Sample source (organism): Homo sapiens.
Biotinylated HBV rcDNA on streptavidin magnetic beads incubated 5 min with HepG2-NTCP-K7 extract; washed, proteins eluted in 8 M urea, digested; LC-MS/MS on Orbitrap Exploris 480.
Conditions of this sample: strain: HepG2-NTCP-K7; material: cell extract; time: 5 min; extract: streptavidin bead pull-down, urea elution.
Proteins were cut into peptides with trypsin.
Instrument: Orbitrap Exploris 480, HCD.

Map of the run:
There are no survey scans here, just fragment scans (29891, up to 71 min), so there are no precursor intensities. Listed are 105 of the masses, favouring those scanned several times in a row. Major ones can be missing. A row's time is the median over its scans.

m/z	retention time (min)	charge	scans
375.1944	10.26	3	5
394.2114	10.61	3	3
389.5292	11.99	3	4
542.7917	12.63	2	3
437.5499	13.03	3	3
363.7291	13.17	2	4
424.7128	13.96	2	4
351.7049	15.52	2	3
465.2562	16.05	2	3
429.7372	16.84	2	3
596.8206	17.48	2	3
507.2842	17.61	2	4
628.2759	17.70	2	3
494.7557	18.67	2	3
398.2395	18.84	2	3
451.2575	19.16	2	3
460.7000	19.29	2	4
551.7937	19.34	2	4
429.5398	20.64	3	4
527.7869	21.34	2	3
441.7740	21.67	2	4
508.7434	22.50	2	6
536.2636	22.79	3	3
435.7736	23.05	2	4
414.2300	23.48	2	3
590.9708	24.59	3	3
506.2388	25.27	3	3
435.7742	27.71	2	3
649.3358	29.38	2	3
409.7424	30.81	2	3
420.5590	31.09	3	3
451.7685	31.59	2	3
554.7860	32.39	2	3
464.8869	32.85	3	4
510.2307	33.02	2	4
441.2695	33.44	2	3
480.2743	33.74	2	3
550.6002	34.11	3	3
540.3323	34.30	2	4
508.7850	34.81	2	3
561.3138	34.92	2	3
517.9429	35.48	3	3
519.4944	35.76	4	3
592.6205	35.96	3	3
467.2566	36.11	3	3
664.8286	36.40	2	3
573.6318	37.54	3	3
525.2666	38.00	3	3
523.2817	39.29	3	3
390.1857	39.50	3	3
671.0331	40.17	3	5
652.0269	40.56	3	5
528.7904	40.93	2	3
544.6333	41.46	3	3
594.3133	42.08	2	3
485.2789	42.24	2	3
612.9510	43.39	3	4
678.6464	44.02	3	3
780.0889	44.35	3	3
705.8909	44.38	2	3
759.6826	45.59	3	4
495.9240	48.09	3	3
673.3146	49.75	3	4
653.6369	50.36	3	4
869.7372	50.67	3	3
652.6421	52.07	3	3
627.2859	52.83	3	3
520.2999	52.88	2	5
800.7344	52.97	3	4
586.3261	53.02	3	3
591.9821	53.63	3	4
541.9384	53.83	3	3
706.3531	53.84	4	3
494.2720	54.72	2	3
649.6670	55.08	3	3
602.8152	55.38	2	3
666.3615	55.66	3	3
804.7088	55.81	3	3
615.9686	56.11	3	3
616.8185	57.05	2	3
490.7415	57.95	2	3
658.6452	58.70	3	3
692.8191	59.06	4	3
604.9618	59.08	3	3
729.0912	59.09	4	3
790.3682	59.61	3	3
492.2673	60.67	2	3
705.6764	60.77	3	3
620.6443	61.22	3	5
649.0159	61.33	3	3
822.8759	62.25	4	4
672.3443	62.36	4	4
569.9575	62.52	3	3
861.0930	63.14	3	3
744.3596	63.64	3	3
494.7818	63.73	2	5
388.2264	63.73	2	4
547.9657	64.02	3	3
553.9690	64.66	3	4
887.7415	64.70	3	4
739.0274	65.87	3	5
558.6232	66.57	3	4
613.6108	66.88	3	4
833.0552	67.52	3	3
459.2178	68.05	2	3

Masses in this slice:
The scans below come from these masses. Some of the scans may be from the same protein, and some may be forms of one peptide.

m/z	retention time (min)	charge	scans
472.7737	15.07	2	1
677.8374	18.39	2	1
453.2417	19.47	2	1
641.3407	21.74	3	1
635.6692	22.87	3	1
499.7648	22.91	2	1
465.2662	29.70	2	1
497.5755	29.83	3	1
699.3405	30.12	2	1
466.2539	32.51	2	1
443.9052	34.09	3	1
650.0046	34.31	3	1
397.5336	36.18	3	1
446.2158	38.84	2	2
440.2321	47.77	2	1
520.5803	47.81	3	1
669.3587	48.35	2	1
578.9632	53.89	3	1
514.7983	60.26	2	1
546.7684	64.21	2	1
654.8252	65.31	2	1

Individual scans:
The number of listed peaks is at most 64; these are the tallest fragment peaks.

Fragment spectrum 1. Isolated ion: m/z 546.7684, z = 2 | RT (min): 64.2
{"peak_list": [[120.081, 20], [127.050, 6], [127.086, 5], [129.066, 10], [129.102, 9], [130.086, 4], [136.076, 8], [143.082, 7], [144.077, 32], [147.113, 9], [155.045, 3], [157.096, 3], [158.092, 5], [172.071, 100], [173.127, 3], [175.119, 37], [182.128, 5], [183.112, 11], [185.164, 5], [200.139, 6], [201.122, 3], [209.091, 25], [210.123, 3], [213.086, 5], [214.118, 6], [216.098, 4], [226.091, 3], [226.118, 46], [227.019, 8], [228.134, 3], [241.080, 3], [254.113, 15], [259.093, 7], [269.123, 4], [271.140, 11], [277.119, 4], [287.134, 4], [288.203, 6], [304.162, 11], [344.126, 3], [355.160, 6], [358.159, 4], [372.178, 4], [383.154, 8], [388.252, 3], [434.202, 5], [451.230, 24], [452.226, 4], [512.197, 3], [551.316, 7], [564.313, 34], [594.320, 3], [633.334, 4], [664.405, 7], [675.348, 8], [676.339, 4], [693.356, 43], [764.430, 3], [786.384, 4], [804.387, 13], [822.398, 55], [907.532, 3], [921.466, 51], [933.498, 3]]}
Assignment: [Carbamyl]-QVEELFER, 80%
Source protein: General transcription factor II-I (GTF2I, P78347), if the peptide is right
Peak labels:
  172.07 b1
  822.40 y6
  921.47 y7
  693.36 y5
  175.12 y1
  564.31 y4
  144.08 a1
  451.23 y3
  120.08 immonium F
  254.11 b2-NH3
  804.39 y6-H2O
  304.16 y2
  271.14 b2
  383.15 b3-NH3
  675.35 y5-H2O
  259.09 EE internal
  434.20 y3-NH3
  158.09 y1-NH3
  372.18 EEL internal
  358.16 VEE internal
  277.12 FE internal
  287.13 y2-NH3
  241.08 EE-H2O internal
  512.20 b4-NH3

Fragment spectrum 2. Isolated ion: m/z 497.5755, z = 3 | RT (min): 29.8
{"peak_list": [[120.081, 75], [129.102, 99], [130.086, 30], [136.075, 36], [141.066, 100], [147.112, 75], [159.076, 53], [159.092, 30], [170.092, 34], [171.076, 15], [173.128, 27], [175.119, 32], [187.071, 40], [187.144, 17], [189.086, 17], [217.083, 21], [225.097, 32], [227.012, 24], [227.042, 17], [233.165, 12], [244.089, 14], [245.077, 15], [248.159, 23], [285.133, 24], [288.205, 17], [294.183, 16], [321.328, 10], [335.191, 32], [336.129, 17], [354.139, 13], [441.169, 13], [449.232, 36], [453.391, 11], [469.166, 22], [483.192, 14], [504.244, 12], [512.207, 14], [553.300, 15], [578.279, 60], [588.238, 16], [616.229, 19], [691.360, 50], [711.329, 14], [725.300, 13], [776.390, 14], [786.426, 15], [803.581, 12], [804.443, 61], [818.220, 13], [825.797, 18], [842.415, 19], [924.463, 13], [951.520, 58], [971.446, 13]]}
Assignment: ADESHFLIENSTK, 99%
Source protein: DNA topoisomerase 2-binding protein 1 (TOPBP1, Q92547)
Peak labels:
  129.10 y1-H2O
  147.11 y1
  120.08 immonium F
  804.44 y7
  578.28 y5
  951.52 y8
  159.08 a2
  691.36 y6
  187.07 b2
  449.23 y4
  335.19 y3
  225.10 SH internal
  130.09 y1-NH3
  159.09 y3-H2O 2+
  285.13 HF internal
  248.16 y2
  469.17 DESH internal
  217.08 ES internal
  336.13 ESH-H2O internal
  189.09 ST internal
  171.08 ST-H2O internal
  786.43 y7-H2O
  245.08 DE internal
  354.14 ESH internal

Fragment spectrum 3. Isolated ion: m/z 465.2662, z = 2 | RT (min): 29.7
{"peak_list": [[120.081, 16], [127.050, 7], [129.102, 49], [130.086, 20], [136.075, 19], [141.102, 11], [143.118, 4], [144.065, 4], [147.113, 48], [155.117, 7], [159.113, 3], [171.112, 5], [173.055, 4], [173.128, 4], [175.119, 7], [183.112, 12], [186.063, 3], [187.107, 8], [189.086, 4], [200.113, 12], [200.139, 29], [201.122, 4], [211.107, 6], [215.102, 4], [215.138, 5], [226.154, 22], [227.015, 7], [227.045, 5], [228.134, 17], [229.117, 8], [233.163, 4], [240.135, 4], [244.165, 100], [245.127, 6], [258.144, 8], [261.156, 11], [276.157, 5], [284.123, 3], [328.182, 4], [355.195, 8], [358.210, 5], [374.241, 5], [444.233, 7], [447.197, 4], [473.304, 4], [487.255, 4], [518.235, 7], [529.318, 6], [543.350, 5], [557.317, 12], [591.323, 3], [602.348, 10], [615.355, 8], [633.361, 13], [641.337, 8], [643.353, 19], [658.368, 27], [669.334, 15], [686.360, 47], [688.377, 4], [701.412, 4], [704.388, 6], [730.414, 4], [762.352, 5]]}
Assignment: [Carbamyl]-RPFLEPK, 85%
Source protein: General transcription factor II-I (GTF2I, P78347)
Peak labels:
  244.17 y2
  129.10 y1-H2O
  147.11 y1
  686.36 b5
  658.37 a5
  226.15 y2-H2O
  130.09 y1-NH3
  120.08 immonium F
  669.33 b5-NH3
  633.36 y5
  557.32 b4
  200.11 b1
  615.36 y5-H2O
  355.20 y3-H2O
  444.23 b3
  245.13 PF internal
  358.21 PFL internal
  730.41 y6
  487.26 PFLE internal

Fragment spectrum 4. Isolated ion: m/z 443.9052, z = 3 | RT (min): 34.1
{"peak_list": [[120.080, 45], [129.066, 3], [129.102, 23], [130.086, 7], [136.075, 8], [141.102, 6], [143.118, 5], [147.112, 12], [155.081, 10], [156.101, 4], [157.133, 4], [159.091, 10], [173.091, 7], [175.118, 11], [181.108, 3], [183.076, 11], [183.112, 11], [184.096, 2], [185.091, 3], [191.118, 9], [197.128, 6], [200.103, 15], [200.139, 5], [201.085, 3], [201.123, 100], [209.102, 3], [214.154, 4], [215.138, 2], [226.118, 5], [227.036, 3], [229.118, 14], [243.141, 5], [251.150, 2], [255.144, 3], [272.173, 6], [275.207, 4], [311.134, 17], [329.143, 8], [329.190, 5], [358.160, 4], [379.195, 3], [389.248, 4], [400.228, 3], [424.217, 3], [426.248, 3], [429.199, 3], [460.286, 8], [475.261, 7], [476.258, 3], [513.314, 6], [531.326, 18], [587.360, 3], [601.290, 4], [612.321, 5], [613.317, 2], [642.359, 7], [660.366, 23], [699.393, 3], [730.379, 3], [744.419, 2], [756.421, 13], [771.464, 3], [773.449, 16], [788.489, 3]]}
Assignment: EVEAQLEEVRK, 99%
Source protein: Protein FAM184B (FAM184B, Q9ULE4)
Peak labels:
  201.12 a2
  129.10 y1-H2O
  660.37 y5
  531.33 y4
  311.13 EAQ-H2O internal
  773.45 y6
  229.12 b2
  756.42 y6-NH3
  147.11 y1
  329.14 EAQ internal
  642.36 y5-H2O
  130.09 y1-NH3
  513.31 y4-H2O
  358.16 b3
  429.20 b4

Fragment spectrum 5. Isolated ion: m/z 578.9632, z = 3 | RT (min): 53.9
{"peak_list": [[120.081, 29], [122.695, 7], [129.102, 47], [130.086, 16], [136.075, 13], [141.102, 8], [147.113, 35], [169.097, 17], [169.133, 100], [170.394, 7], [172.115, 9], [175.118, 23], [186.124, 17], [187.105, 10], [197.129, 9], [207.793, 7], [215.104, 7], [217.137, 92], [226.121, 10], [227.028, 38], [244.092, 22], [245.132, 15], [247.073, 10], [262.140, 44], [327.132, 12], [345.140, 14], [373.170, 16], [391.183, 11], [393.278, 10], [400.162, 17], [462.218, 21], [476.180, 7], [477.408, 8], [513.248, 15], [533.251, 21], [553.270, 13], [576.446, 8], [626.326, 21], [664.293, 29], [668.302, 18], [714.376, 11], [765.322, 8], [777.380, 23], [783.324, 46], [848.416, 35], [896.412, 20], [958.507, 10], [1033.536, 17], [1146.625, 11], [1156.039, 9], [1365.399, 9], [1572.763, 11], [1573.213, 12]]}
Assignment: IMDQTLK[Carbamidomethyl]ALMAAEDK, 90%
Source protein: Isoform 3 of Tropomyosin alpha-1 chain (TPM1, P09493-3) (or a close relative)
Peak labels:
  217.14 a2
  129.10 y1-H2O
  262.14 y2
  147.11 y1
  848.42 y8
  664.29 y6
  777.38 y7
  462.22 y4
  533.25 y5
  1033.54 y9
  130.09 y1-NH3
  373.17 y3-H2O
  245.13 b2
  345.14 DQT internal
  327.13 DQT-H2O internal
  1146.63 y10
  391.18 y3
  958.51 b8
  476.18 MDQT internal

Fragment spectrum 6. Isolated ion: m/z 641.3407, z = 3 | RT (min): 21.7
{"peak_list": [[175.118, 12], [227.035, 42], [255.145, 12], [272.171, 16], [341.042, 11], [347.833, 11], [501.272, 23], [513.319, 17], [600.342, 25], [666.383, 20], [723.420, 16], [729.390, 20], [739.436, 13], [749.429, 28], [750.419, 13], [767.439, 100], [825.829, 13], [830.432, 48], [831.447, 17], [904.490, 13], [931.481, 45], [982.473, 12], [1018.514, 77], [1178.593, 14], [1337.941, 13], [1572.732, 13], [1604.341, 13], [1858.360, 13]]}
Assignment: [Carbamidomethyl]-RPELLTHSTTEVTQPR, 70%
Source protein: General transcription factor II-I (GTF2I, P78347), if the peptide is right
Peak labels:
  767.44 b6
  1018.51 y9
  830.43 y7
  931.48 y8
  749.43 b6-H2O
  600.34 y5
  501.27 y4
  666.38 b5
  729.39 y6
  272.17 y2
  750.42 b6-NH3
  904.49 b7
  255.15 y2-NH3
  175.12 y1

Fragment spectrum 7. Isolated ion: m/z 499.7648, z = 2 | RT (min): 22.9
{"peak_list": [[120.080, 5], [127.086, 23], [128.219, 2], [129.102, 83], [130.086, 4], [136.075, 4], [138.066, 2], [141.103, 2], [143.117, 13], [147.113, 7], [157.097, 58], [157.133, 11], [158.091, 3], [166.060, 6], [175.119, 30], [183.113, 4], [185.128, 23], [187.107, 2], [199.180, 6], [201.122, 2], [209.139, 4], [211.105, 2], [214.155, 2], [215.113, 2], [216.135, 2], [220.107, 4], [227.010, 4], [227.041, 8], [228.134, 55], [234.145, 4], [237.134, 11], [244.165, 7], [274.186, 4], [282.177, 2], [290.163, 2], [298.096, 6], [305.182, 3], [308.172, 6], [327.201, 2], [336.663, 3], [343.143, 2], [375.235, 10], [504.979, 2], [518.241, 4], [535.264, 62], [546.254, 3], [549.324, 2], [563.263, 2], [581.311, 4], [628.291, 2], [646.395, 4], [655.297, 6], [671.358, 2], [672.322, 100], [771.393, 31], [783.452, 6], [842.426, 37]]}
Assignment: [Carbamyl]-IAVHC[Carbamidomethyl]TVR, 90%
Source protein: Large ribosomal subunit protein uL5 (RPL11, P62913)
Peak labels:
  672.32 y5
  129.10 a1
  535.26 y4
  157.10 b1
  228.13 b2
  842.43 y7
  771.39 y6
  175.12 y1
  237.13 VH internal
  375.24 y3
  298.10 HC[Carbamidomethyl] internal
  308.17 AVH internal
  655.30 y5-NH3
  209.14 VH-CO internal
  274.19 y2
  183.11 TV-H2O internal
  518.24 y4-NH3
  336.66 y5 2+
  158.09 y1-NH3
  327.20 b3
  201.12 TV internal

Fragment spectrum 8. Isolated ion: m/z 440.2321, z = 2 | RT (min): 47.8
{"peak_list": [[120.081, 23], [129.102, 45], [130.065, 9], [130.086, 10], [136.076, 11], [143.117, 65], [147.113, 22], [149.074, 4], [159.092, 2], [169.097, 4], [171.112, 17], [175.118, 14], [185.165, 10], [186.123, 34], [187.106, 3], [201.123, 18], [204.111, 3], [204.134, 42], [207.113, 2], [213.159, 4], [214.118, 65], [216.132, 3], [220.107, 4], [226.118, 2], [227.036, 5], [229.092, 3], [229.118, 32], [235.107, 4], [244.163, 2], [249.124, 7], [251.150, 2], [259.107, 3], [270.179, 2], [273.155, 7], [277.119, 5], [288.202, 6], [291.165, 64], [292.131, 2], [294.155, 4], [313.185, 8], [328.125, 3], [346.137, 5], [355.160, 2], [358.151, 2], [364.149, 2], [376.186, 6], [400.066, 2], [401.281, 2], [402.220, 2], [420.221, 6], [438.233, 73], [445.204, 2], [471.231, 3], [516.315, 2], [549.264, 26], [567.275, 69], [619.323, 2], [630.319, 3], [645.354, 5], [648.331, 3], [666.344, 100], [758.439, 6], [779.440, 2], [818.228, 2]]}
Assignment: SFEDLLR, 90%
Source protein: Tyrosine-protein kinase Tec (TEC, P42680) (or a close relative)
Peak labels:
  120.08 immonium F
  175.12 y1
  288.20 y2
  346.14 b3-H2O
  645.35 y5
  235.11 b2
  364.15 b3
  401.28 y3
  516.32 y4
  207.11 a2

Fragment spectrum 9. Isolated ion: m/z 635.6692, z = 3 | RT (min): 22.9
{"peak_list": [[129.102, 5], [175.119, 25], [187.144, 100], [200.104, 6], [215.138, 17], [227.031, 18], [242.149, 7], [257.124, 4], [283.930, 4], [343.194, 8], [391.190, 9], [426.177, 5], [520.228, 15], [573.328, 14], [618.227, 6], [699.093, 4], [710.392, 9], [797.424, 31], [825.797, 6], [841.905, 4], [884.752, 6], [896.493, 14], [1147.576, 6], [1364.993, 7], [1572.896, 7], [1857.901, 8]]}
Assignment: TLQAGLSSNHVSHGEVLR, 90%
Source protein: Elongator complex protein 1 (ELP1, O95163)
Peak labels:
  187.14 a2
  797.42 y7
  175.12 y1
  215.14 b2
  573.33 y5
  896.49 y8
  710.39 y6
  343.19 b3
  242.15 LQ internal
  200.10 QA internal
  1147.58 y10
  257.12 QAG internal

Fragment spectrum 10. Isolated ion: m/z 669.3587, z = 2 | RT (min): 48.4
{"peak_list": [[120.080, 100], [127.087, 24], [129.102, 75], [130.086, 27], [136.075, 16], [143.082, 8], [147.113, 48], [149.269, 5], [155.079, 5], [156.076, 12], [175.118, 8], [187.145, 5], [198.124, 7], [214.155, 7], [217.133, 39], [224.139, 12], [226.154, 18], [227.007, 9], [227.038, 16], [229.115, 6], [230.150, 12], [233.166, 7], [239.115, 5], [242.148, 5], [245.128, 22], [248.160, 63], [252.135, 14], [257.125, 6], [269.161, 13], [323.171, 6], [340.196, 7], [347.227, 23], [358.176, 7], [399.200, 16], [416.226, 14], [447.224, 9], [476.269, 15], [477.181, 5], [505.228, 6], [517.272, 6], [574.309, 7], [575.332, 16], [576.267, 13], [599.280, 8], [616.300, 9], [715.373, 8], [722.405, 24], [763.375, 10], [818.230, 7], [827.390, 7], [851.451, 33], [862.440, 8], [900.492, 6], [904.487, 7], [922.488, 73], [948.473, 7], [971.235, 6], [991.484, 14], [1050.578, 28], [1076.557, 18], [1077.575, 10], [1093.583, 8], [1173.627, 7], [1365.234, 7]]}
Assignment: [Carbamyl]-FPKAEFVEVTK, 85%
Source protein: Albumin (ALB, P02769, Bos taurus), a common contaminant
Peak labels:
  120.08 immonium F
  129.10 y1-H2O
  922.49 y8
  248.16 y2
  147.11 y1
  851.45 y7
  1050.58 y9
  130.09 y1-NH3
  722.41 y6
  347.23 y3
  226.15 PK internal
  575.33 y5
  399.20 b3-NH3
  476.27 y4
  991.48 b8
  416.23 b3
  230.15 y2-H2O
  763.38 b6
  616.30 b5
  447.22 AEFV internal
  862.44 b7
  599.28 b5-NH3
  904.49 y8-H2O
  229.12 VE internal
  517.27 y9-NH3 2+
  505.23 EFVE internal

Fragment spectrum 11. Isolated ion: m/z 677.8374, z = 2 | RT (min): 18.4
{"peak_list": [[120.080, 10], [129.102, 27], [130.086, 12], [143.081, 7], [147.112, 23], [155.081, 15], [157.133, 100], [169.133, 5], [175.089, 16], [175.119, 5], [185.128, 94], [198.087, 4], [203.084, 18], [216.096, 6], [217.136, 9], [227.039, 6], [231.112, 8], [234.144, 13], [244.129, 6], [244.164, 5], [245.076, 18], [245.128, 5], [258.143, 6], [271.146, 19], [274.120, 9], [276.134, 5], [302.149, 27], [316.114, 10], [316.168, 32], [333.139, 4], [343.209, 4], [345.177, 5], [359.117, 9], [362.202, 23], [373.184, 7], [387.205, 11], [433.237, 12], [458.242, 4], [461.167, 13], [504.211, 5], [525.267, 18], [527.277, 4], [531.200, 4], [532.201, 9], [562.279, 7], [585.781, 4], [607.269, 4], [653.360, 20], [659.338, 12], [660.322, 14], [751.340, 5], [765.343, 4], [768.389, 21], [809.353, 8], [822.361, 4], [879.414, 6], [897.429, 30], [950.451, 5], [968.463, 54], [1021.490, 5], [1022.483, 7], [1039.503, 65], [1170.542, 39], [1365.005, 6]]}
Assignment: ALMAAEDKYSQK, 99%
Source protein: Isoform 3 of Tropomyosin alpha-1 chain (TPM1, P09493-3) (or a close relative)
Peak labels:
  157.13 a2
  185.13 b2
  1039.50 y9
  968.46 y8
  1170.54 y10
  316.17 b3
  897.43 y7
  129.10 y1-H2O
  147.11 y1
  362.20 y3
  768.39 y6
  653.36 y5
  245.08 ED internal
  203.08 MA internal
  525.27 y4
  175.09 MA-CO internal
  130.09 y1-NH3
  387.21 b4
  316.11 AED internal
  274.12 MAA internal
  143.08 AA internal
  1022.48 y9-NH3
  216.10 SQ internal
  879.41 y7-H2O
  244.13 DK internal
  258.14 y2-NH3
  1021.49 y9-H2O
  345.18 y3-NH3
  950.45 y8-H2O
  458.24 b5
  198.09 SQ-H2O internal
  585.78 y10 2+

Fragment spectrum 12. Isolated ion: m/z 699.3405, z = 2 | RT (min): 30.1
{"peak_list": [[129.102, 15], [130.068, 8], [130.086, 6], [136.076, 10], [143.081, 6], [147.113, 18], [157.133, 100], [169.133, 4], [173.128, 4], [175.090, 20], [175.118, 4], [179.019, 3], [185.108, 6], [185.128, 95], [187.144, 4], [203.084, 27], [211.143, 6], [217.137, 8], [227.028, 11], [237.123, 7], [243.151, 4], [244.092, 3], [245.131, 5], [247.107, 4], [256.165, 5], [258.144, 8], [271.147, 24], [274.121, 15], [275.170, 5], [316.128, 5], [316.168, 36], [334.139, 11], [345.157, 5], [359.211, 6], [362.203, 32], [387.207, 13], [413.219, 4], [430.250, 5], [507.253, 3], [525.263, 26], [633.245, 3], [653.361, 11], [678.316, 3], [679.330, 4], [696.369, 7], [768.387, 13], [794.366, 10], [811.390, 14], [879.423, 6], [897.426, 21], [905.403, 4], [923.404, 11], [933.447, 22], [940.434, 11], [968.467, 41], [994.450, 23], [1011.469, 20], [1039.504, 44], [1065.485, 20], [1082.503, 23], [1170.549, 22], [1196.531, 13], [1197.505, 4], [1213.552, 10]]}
Relative to scan 11, this peptide measures about 43.01 Da heavier. Recurring here: scan 11's b2, b3, b4, y1, y3 and y4. Moved by the same mass: scan 11's y5 to 696.37, y6 to 811.39, y7 to 940.43, y8 to 1011.47, y9 to 1082.50.
Assignment: ALMAAEDK[Carbamyl]YSQK, 90%
Source protein: Isoform 3 of Tropomyosin alpha-1 chain (TPM1, P09493-3) (or a close relative)
Peak labels:
  157.13 a2
  185.13 b2
  316.17 b3
  362.20 y3
  203.08 MA internal
  525.26 y4
  1082.50 y9
  994.45 y8-NH3
  1065.49 y9-NH3
  175.09 MA-CO internal
  1011.47 y8
  147.11 y1
  274.12 MAA internal
  129.10 y1-H2O
  811.39 y6
  387.21 b4
  1196.53 y10-NH3
  940.43 y7
  923.40 y7-NH3
  136.08 immonium Y
  1213.55 y10
  794.37 y6-NH3
  258.14 y2-NH3
  217.14 LM-CO internal
  696.37 y5
  130.09 y1-NH3
  359.21 a4
  143.08 AA internal
  245.13 LM internal
  275.17 y2
  679.33 y5-NH3
  507.25 y4-H2O

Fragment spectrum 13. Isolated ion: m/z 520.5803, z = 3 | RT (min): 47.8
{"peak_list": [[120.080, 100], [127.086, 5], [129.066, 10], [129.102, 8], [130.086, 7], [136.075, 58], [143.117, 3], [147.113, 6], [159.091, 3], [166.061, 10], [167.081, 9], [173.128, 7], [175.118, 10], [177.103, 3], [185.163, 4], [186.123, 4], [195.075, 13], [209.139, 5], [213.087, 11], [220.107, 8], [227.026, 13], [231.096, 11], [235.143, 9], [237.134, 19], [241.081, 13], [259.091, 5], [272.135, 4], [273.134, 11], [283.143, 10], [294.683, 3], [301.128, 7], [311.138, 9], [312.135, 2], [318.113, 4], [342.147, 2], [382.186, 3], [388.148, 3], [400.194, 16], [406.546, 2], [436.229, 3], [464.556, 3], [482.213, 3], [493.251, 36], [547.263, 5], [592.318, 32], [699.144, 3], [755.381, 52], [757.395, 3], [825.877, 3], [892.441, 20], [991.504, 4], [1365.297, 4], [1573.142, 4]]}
Assignment: EEFYVHYVGFNR, 99%
Source protein: Histone acetyltransferase KAT8 (KAT8, Q9H7Z6)
Peak labels:
  120.08 immonium F
  136.08 immonium Y
  755.38 y6
  493.25 y4
  592.32 y5
  892.44 y7
  237.13 VH internal
  400.19 YVH internal
  241.08 b2-H2O
  231.10 a2
  273.13 HY-CO internal
  283.14 FY-CO internal
  175.12 y1
  311.14 FY internal
  301.13 HY internal
  209.14 VH-CO internal
  259.09 b2
  547.26 FYVH internal
  272.14 y2-NH3
  991.50 y8
  436.23 y3
  388.15 b3-H2O

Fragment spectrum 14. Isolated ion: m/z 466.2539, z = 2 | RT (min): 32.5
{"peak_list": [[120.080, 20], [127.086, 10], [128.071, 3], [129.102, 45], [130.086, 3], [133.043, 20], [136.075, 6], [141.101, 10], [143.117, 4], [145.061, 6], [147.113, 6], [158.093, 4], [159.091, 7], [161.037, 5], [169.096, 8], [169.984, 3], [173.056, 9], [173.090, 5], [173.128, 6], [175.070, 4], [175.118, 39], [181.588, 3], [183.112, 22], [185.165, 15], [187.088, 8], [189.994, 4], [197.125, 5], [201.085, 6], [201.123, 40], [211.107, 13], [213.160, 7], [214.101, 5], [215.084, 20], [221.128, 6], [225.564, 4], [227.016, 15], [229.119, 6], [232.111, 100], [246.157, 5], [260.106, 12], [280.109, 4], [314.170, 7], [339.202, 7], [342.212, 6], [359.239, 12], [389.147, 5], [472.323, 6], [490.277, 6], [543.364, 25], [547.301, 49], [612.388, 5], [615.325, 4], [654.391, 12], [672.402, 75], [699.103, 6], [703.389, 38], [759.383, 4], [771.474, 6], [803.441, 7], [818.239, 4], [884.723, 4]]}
Assignment: C[Carbamidomethyl]VEALLAR, 99%
Source protein: DNA-binding protein RFXANK (RFXANK, O14593)
Peak labels:
  232.11 a2
  672.40 y6
  201.12 VE-CO internal
  175.12 y1
  543.36 y5
  133.04 a1
  211.11 VE-H2O internal
  359.24 y3
  260.11 b2
  654.39 y6-H2O
  314.17 EAL internal
  201.09 EA internal
  342.21 y3-NH3
  771.47 y7
  472.32 y4
  229.12 VE internal
  246.16 y2
  389.15 b3
  173.09 EA-CO internal
  158.09 y1-NH3

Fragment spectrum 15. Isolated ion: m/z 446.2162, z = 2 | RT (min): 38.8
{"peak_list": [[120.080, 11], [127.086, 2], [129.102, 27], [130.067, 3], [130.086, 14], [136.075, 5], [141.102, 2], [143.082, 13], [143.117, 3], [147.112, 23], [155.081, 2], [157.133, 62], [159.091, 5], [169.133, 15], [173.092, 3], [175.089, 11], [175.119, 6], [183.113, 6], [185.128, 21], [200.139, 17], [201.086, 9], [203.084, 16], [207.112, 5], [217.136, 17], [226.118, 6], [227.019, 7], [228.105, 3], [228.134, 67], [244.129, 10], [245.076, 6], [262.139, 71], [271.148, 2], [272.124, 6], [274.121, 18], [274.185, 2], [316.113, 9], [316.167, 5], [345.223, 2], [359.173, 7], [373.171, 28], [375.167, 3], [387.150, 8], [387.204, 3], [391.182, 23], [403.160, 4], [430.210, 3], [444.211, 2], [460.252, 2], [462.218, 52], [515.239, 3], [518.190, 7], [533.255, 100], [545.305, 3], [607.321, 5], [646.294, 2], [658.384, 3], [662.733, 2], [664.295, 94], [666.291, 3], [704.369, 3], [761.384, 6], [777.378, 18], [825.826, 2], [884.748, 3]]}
Against scan 5, the neutral mass is about 843.45 Da lighter. Recurring here: scan 5's y1, y2, y3, y4, y5, y6 and y7.
Assignment: [Carbamyl]-ALMAAEDK, 90%
Source protein: Isoform 3 of Tropomyosin alpha-1 chain (TPM1, P09493-3) (or a close relative)
Peak labels:
  533.26 y5
  664.30 y6
  262.14 y2
  228.13 b2
  462.22 y4
  373.17 y3-H2O
  129.10 y1-H2O
  147.11 y1
  391.18 y3
  777.38 y7
  274.12 MAA internal
  200.14 a2
  203.08 MA internal
  130.09 y1-NH3
  143.08 AA internal
  175.09 MA-CO internal
  244.13 y2-H2O
  201.09 AE internal
  316.11 AED internal
  387.15 AAED internal
  359.17 b3
  272.12 AAE internal
  245.08 ED internal
  316.17 LMA internal
  403.16 MAAE internal
  173.09 AE-CO internal
  387.20 LMAA internal
  515.24 y5-H2O
  430.21 b4
  444.21 y4-H2O

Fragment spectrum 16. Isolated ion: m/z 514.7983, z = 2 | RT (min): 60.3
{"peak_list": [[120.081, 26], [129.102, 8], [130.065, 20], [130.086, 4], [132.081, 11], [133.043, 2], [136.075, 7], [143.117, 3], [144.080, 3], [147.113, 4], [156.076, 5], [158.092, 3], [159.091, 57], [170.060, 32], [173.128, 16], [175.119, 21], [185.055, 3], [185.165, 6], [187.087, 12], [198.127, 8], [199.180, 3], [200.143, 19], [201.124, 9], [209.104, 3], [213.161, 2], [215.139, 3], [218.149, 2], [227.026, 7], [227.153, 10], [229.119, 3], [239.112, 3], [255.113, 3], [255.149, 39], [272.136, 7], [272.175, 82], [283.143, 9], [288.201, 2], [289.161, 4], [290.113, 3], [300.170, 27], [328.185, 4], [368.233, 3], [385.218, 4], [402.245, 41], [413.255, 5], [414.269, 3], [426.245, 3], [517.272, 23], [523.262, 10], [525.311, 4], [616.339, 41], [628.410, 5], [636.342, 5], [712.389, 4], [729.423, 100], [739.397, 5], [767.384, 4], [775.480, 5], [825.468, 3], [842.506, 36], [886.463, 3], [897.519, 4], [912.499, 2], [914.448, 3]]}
Assignment: WLLVDLNR, 99%
Source protein: Coilin (COIL, P38432)
Peak labels:
  729.42 y6
  272.18 a2
  159.09 immonium W
  402.25 y3
  616.34 y5
  842.51 y7
  300.17 b2
  517.27 y4
  175.12 y1
  201.12 DL-CO internal
  272.14 y2-NH3
  185.17 LV-CO internal
  413.26 b3
  712.39 y6-NH3
  328.19 LVD internal
  385.22 y3-NH3
  289.16 y2
  158.09 y1-NH3
  229.12 DL internal
  213.16 LV internal

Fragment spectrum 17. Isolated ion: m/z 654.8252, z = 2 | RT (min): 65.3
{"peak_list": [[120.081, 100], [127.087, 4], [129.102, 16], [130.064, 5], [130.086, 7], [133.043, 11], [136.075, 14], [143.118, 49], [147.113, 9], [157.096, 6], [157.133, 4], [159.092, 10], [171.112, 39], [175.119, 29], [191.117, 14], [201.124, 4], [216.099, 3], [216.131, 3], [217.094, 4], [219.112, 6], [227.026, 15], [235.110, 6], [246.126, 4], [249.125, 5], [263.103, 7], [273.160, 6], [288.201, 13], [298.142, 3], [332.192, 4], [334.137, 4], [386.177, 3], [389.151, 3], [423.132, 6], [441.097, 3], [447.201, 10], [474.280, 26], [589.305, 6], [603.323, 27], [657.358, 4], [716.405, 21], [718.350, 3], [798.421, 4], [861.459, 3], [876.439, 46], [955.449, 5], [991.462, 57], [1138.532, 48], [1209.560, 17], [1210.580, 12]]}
Assignment: VAFDC[Carbamidomethyl]LEWIR, 99%
Source protein: RecQ-like DNA helicase BLM (BLM, P54132)
Peak labels:
  120.08 immonium F
  991.46 y7
  143.12 a2
  1138.53 y8
  876.44 y6
  171.11 b2
  175.12 y1
  603.32 y4
  474.28 y3
  716.41 y5
  1209.56 y9
  191.12 AF-CO internal
  288.20 y2
  133.04 immonium C(cam)
  159.09 immonium W
  263.10 FD internal
  423.13 FDC[Carbamidomethyl] internal
  219.11 AF internal
  334.14 AFD internal
  389.15 DC[Carbamidomethyl]L internal

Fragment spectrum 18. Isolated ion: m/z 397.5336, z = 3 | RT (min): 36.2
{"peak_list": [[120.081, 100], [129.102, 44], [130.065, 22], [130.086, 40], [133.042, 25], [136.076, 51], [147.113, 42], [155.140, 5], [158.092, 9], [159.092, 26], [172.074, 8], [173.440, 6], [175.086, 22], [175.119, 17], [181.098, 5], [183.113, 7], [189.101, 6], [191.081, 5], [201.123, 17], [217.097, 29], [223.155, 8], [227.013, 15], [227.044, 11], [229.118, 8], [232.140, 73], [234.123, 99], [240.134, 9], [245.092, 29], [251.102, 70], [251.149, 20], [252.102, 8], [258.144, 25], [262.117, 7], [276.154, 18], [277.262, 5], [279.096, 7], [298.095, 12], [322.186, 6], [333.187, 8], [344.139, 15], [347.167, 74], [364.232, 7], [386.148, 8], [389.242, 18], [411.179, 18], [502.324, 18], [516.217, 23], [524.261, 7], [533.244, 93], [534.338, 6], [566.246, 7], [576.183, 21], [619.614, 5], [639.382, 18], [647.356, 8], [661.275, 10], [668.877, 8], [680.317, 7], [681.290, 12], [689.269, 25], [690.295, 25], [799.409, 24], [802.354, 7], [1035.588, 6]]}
Assignment: IDYC[Carbamidomethyl]HLIEK, 99%
Source protein: DNA topoisomerase 2-binding protein 1 (TOPBP1, Q92547)
Peak labels:
  136.08 immonium Y
  129.10 y1-H2O
  147.11 y1
  130.09 y1-NH3
  258.14 y2-H2O
  133.04 immonium C(cam)
  689.27 b5
  799.41 y6
  576.18 DYC[Carbamidomethyl]H internal
  502.32 y4
  276.15 y2
  639.38 y5
  411.18 C[Carbamidomethyl]HL internal
  389.24 y3
  201.12 a2
  661.28 a5
  229.12 b2
  364.23 HLI internal
  524.26 C[Carbamidomethyl]HLI internal
  802.35 b6

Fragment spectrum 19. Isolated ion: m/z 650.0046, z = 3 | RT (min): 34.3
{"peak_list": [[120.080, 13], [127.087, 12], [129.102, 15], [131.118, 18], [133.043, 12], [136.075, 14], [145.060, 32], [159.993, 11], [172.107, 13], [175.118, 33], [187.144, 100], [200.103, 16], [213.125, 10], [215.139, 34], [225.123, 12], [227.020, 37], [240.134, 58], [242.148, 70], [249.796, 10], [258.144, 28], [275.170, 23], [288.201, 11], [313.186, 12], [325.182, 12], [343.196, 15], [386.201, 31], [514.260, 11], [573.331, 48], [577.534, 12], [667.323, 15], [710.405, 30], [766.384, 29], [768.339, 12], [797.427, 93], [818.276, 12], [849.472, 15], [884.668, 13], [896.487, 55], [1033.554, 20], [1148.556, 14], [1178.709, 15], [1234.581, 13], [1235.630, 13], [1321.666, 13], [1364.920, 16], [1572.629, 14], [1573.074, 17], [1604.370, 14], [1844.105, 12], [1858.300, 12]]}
Against scan 9, this peptide measures about 43.01 Da heavier. The peaks in common include scan 9's y1, y5, y6, y7 and y8. Shifted by that mass: that scan's b2 to 258.14, b3 to 386.20.
Assignment: [Carbamyl]-TLQAGLSSNHVSHGEVLR, 90%
Source protein: Elongator complex protein 1 (ELP1, O95163)
Peak labels:
  797.43 y7
  242.15 AGL internal
  240.13 b2-H2O
  896.49 y8
  573.33 y5
  175.12 y1
  145.06 b1
  386.20 b3
  710.41 y6
  258.14 b2
  1033.55 y9
  1321.67 y12
  313.19 LQA internal
  288.20 y2
  514.26 b5

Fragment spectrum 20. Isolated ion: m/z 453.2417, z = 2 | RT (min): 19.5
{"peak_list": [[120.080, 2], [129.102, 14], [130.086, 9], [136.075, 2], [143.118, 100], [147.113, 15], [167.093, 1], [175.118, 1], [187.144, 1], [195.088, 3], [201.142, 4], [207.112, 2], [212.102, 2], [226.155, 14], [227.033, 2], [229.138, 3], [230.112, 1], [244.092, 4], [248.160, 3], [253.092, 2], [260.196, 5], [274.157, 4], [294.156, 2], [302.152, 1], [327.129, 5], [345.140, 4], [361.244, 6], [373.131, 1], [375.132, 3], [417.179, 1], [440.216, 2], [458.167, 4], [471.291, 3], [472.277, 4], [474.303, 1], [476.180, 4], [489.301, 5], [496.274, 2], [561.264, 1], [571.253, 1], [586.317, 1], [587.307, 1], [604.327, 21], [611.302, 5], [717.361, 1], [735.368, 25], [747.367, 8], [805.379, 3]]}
Assignment: [Carbamidomethyl]-IMDQTLK, 85%
Source protein: Isoform 3 of Tropomyosin alpha-1 chain (TPM1, P09493-3) (or a close relative)
Peak labels:
  143.12 a1
  735.37 y6
  604.33 y5
  147.11 y1
  129.10 y1-H2O
  130.09 y1-NH3
  361.24 y3
  489.30 y4
  260.20 y2
  327.13 DQT-H2O internal
  345.14 DQT internal
  274.16 a2
  476.18 MDQT internal
  244.09 DQ internal
  472.28 y4-NH3
  375.13 MDQ internal
  471.29 y4-H2O
  294.16 y5-NH3 2+
  212.10 QT-H2O internal
  230.11 QT internal
  717.36 y6-H2O
  586.32 y5-H2O
  417.18 b3
  587.31 y5-NH3
  302.15 b2

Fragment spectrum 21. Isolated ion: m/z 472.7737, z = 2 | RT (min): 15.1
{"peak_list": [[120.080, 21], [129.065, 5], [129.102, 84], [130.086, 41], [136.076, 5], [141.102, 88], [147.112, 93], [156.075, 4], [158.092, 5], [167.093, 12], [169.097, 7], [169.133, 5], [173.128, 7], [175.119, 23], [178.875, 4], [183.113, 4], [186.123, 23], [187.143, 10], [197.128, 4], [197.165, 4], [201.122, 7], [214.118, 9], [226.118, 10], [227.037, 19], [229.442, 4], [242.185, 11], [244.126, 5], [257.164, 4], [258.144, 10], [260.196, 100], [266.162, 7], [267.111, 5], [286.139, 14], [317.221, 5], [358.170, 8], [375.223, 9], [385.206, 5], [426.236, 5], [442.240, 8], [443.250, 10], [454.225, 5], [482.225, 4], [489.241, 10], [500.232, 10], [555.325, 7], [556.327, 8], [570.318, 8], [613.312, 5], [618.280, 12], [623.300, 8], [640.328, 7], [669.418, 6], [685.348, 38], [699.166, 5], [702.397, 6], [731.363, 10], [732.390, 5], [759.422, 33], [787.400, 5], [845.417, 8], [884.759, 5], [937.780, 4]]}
Assignment: [Carbamidomethyl]-KGDIVDIK, 55%; alternatively K[Carbamidomethyl]GDIVDIK, 15%
Localization is not certain.
Source protein: Large ribosomal subunit protein eL21 (RPL21, P46778), if the peptide is right
Peak labels (top candidate):
  260.20 y2
  147.11 y1
  129.10 y1-H2O
  130.09 y1-NH3
  685.35 b6
  759.42 y7
  186.12 b1
  286.14 GDI internal
  242.19 y2-H2O
  226.12 b2-NH3
  375.22 y3
  358.17 b3
  570.32 b5
  702.40 y6
  454.23 b4-NH3
  385.21 GDIV internal

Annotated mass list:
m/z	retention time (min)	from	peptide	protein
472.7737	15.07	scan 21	[Carbamidomethyl]-KGDIVDIK (uncertain)	RPL21, if the peptide is right
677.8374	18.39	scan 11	ALMAAEDKYSQK	TPM1 (or a close relative)
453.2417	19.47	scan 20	[Carbamidomethyl]-IMDQTLK	TPM1 (or a close relative)
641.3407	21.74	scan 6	[Carbamidomethyl]-RPELLTHSTTEVTQPR (uncertain)	GTF2I, if the peptide is right
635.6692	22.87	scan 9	TLQAGLSSNHVSHGEVLR	ELP1
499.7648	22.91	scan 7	[Carbamyl]-IAVHC[Carbamidomethyl]TVR	RPL11
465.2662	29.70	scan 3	[Carbamyl]-RPFLEPK	GTF2I
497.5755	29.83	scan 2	ADESHFLIENSTK	TOPBP1
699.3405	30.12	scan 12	ALMAAEDK[Carbamyl]YSQK	TPM1 (or a close relative)
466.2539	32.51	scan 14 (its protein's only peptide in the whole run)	C[Carbamidomethyl]VEALLAR	RFXANK (rests on one peptide)
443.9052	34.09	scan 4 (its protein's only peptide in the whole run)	EVEAQLEEVRK	FAM184B (rests on one peptide)
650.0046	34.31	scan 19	[Carbamyl]-TLQAGLSSNHVSHGEVLR	ELP1
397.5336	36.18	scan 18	IDYC[Carbamidomethyl]HLIEK	TOPBP1
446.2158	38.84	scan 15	[Carbamyl]-ALMAAEDK	TPM1 (or a close relative)
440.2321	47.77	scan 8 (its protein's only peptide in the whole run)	SFEDLLR	TEC (or a close relative) (rests on one peptide)
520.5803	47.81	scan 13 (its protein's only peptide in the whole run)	EEFYVHYVGFNR	KAT8 (rests on one peptide)
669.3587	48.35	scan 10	[Carbamyl]-FPKAEFVEVTK	ALB of Bos taurus, a contaminant
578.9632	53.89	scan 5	IMDQTLK[Carbamidomethyl]ALMAAEDK	TPM1 (or a close relative)
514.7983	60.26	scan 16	WLLVDLNR	COIL
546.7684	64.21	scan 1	[Carbamyl]-QVEELFER (uncertain)	GTF2I, if the peptide is right
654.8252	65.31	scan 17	VAFDC[Carbamidomethyl]LEWIR	BLM

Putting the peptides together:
- Scans 2 and 18: 2 peptides of DNA topoisomerase 2-binding protein 1 (TOPBP1, Q92547). These scans cover residues 731-743 and 1281-1289 of its 1522 residues.
- Scans 5, 11, 12, 15 and 20: 4 peptides of Isoform 3 of Tropomyosin alpha-1 chain (TPM1, P09493-3). These scans cover residues 199-217 of its 284 residues. Each could also come from a close relative.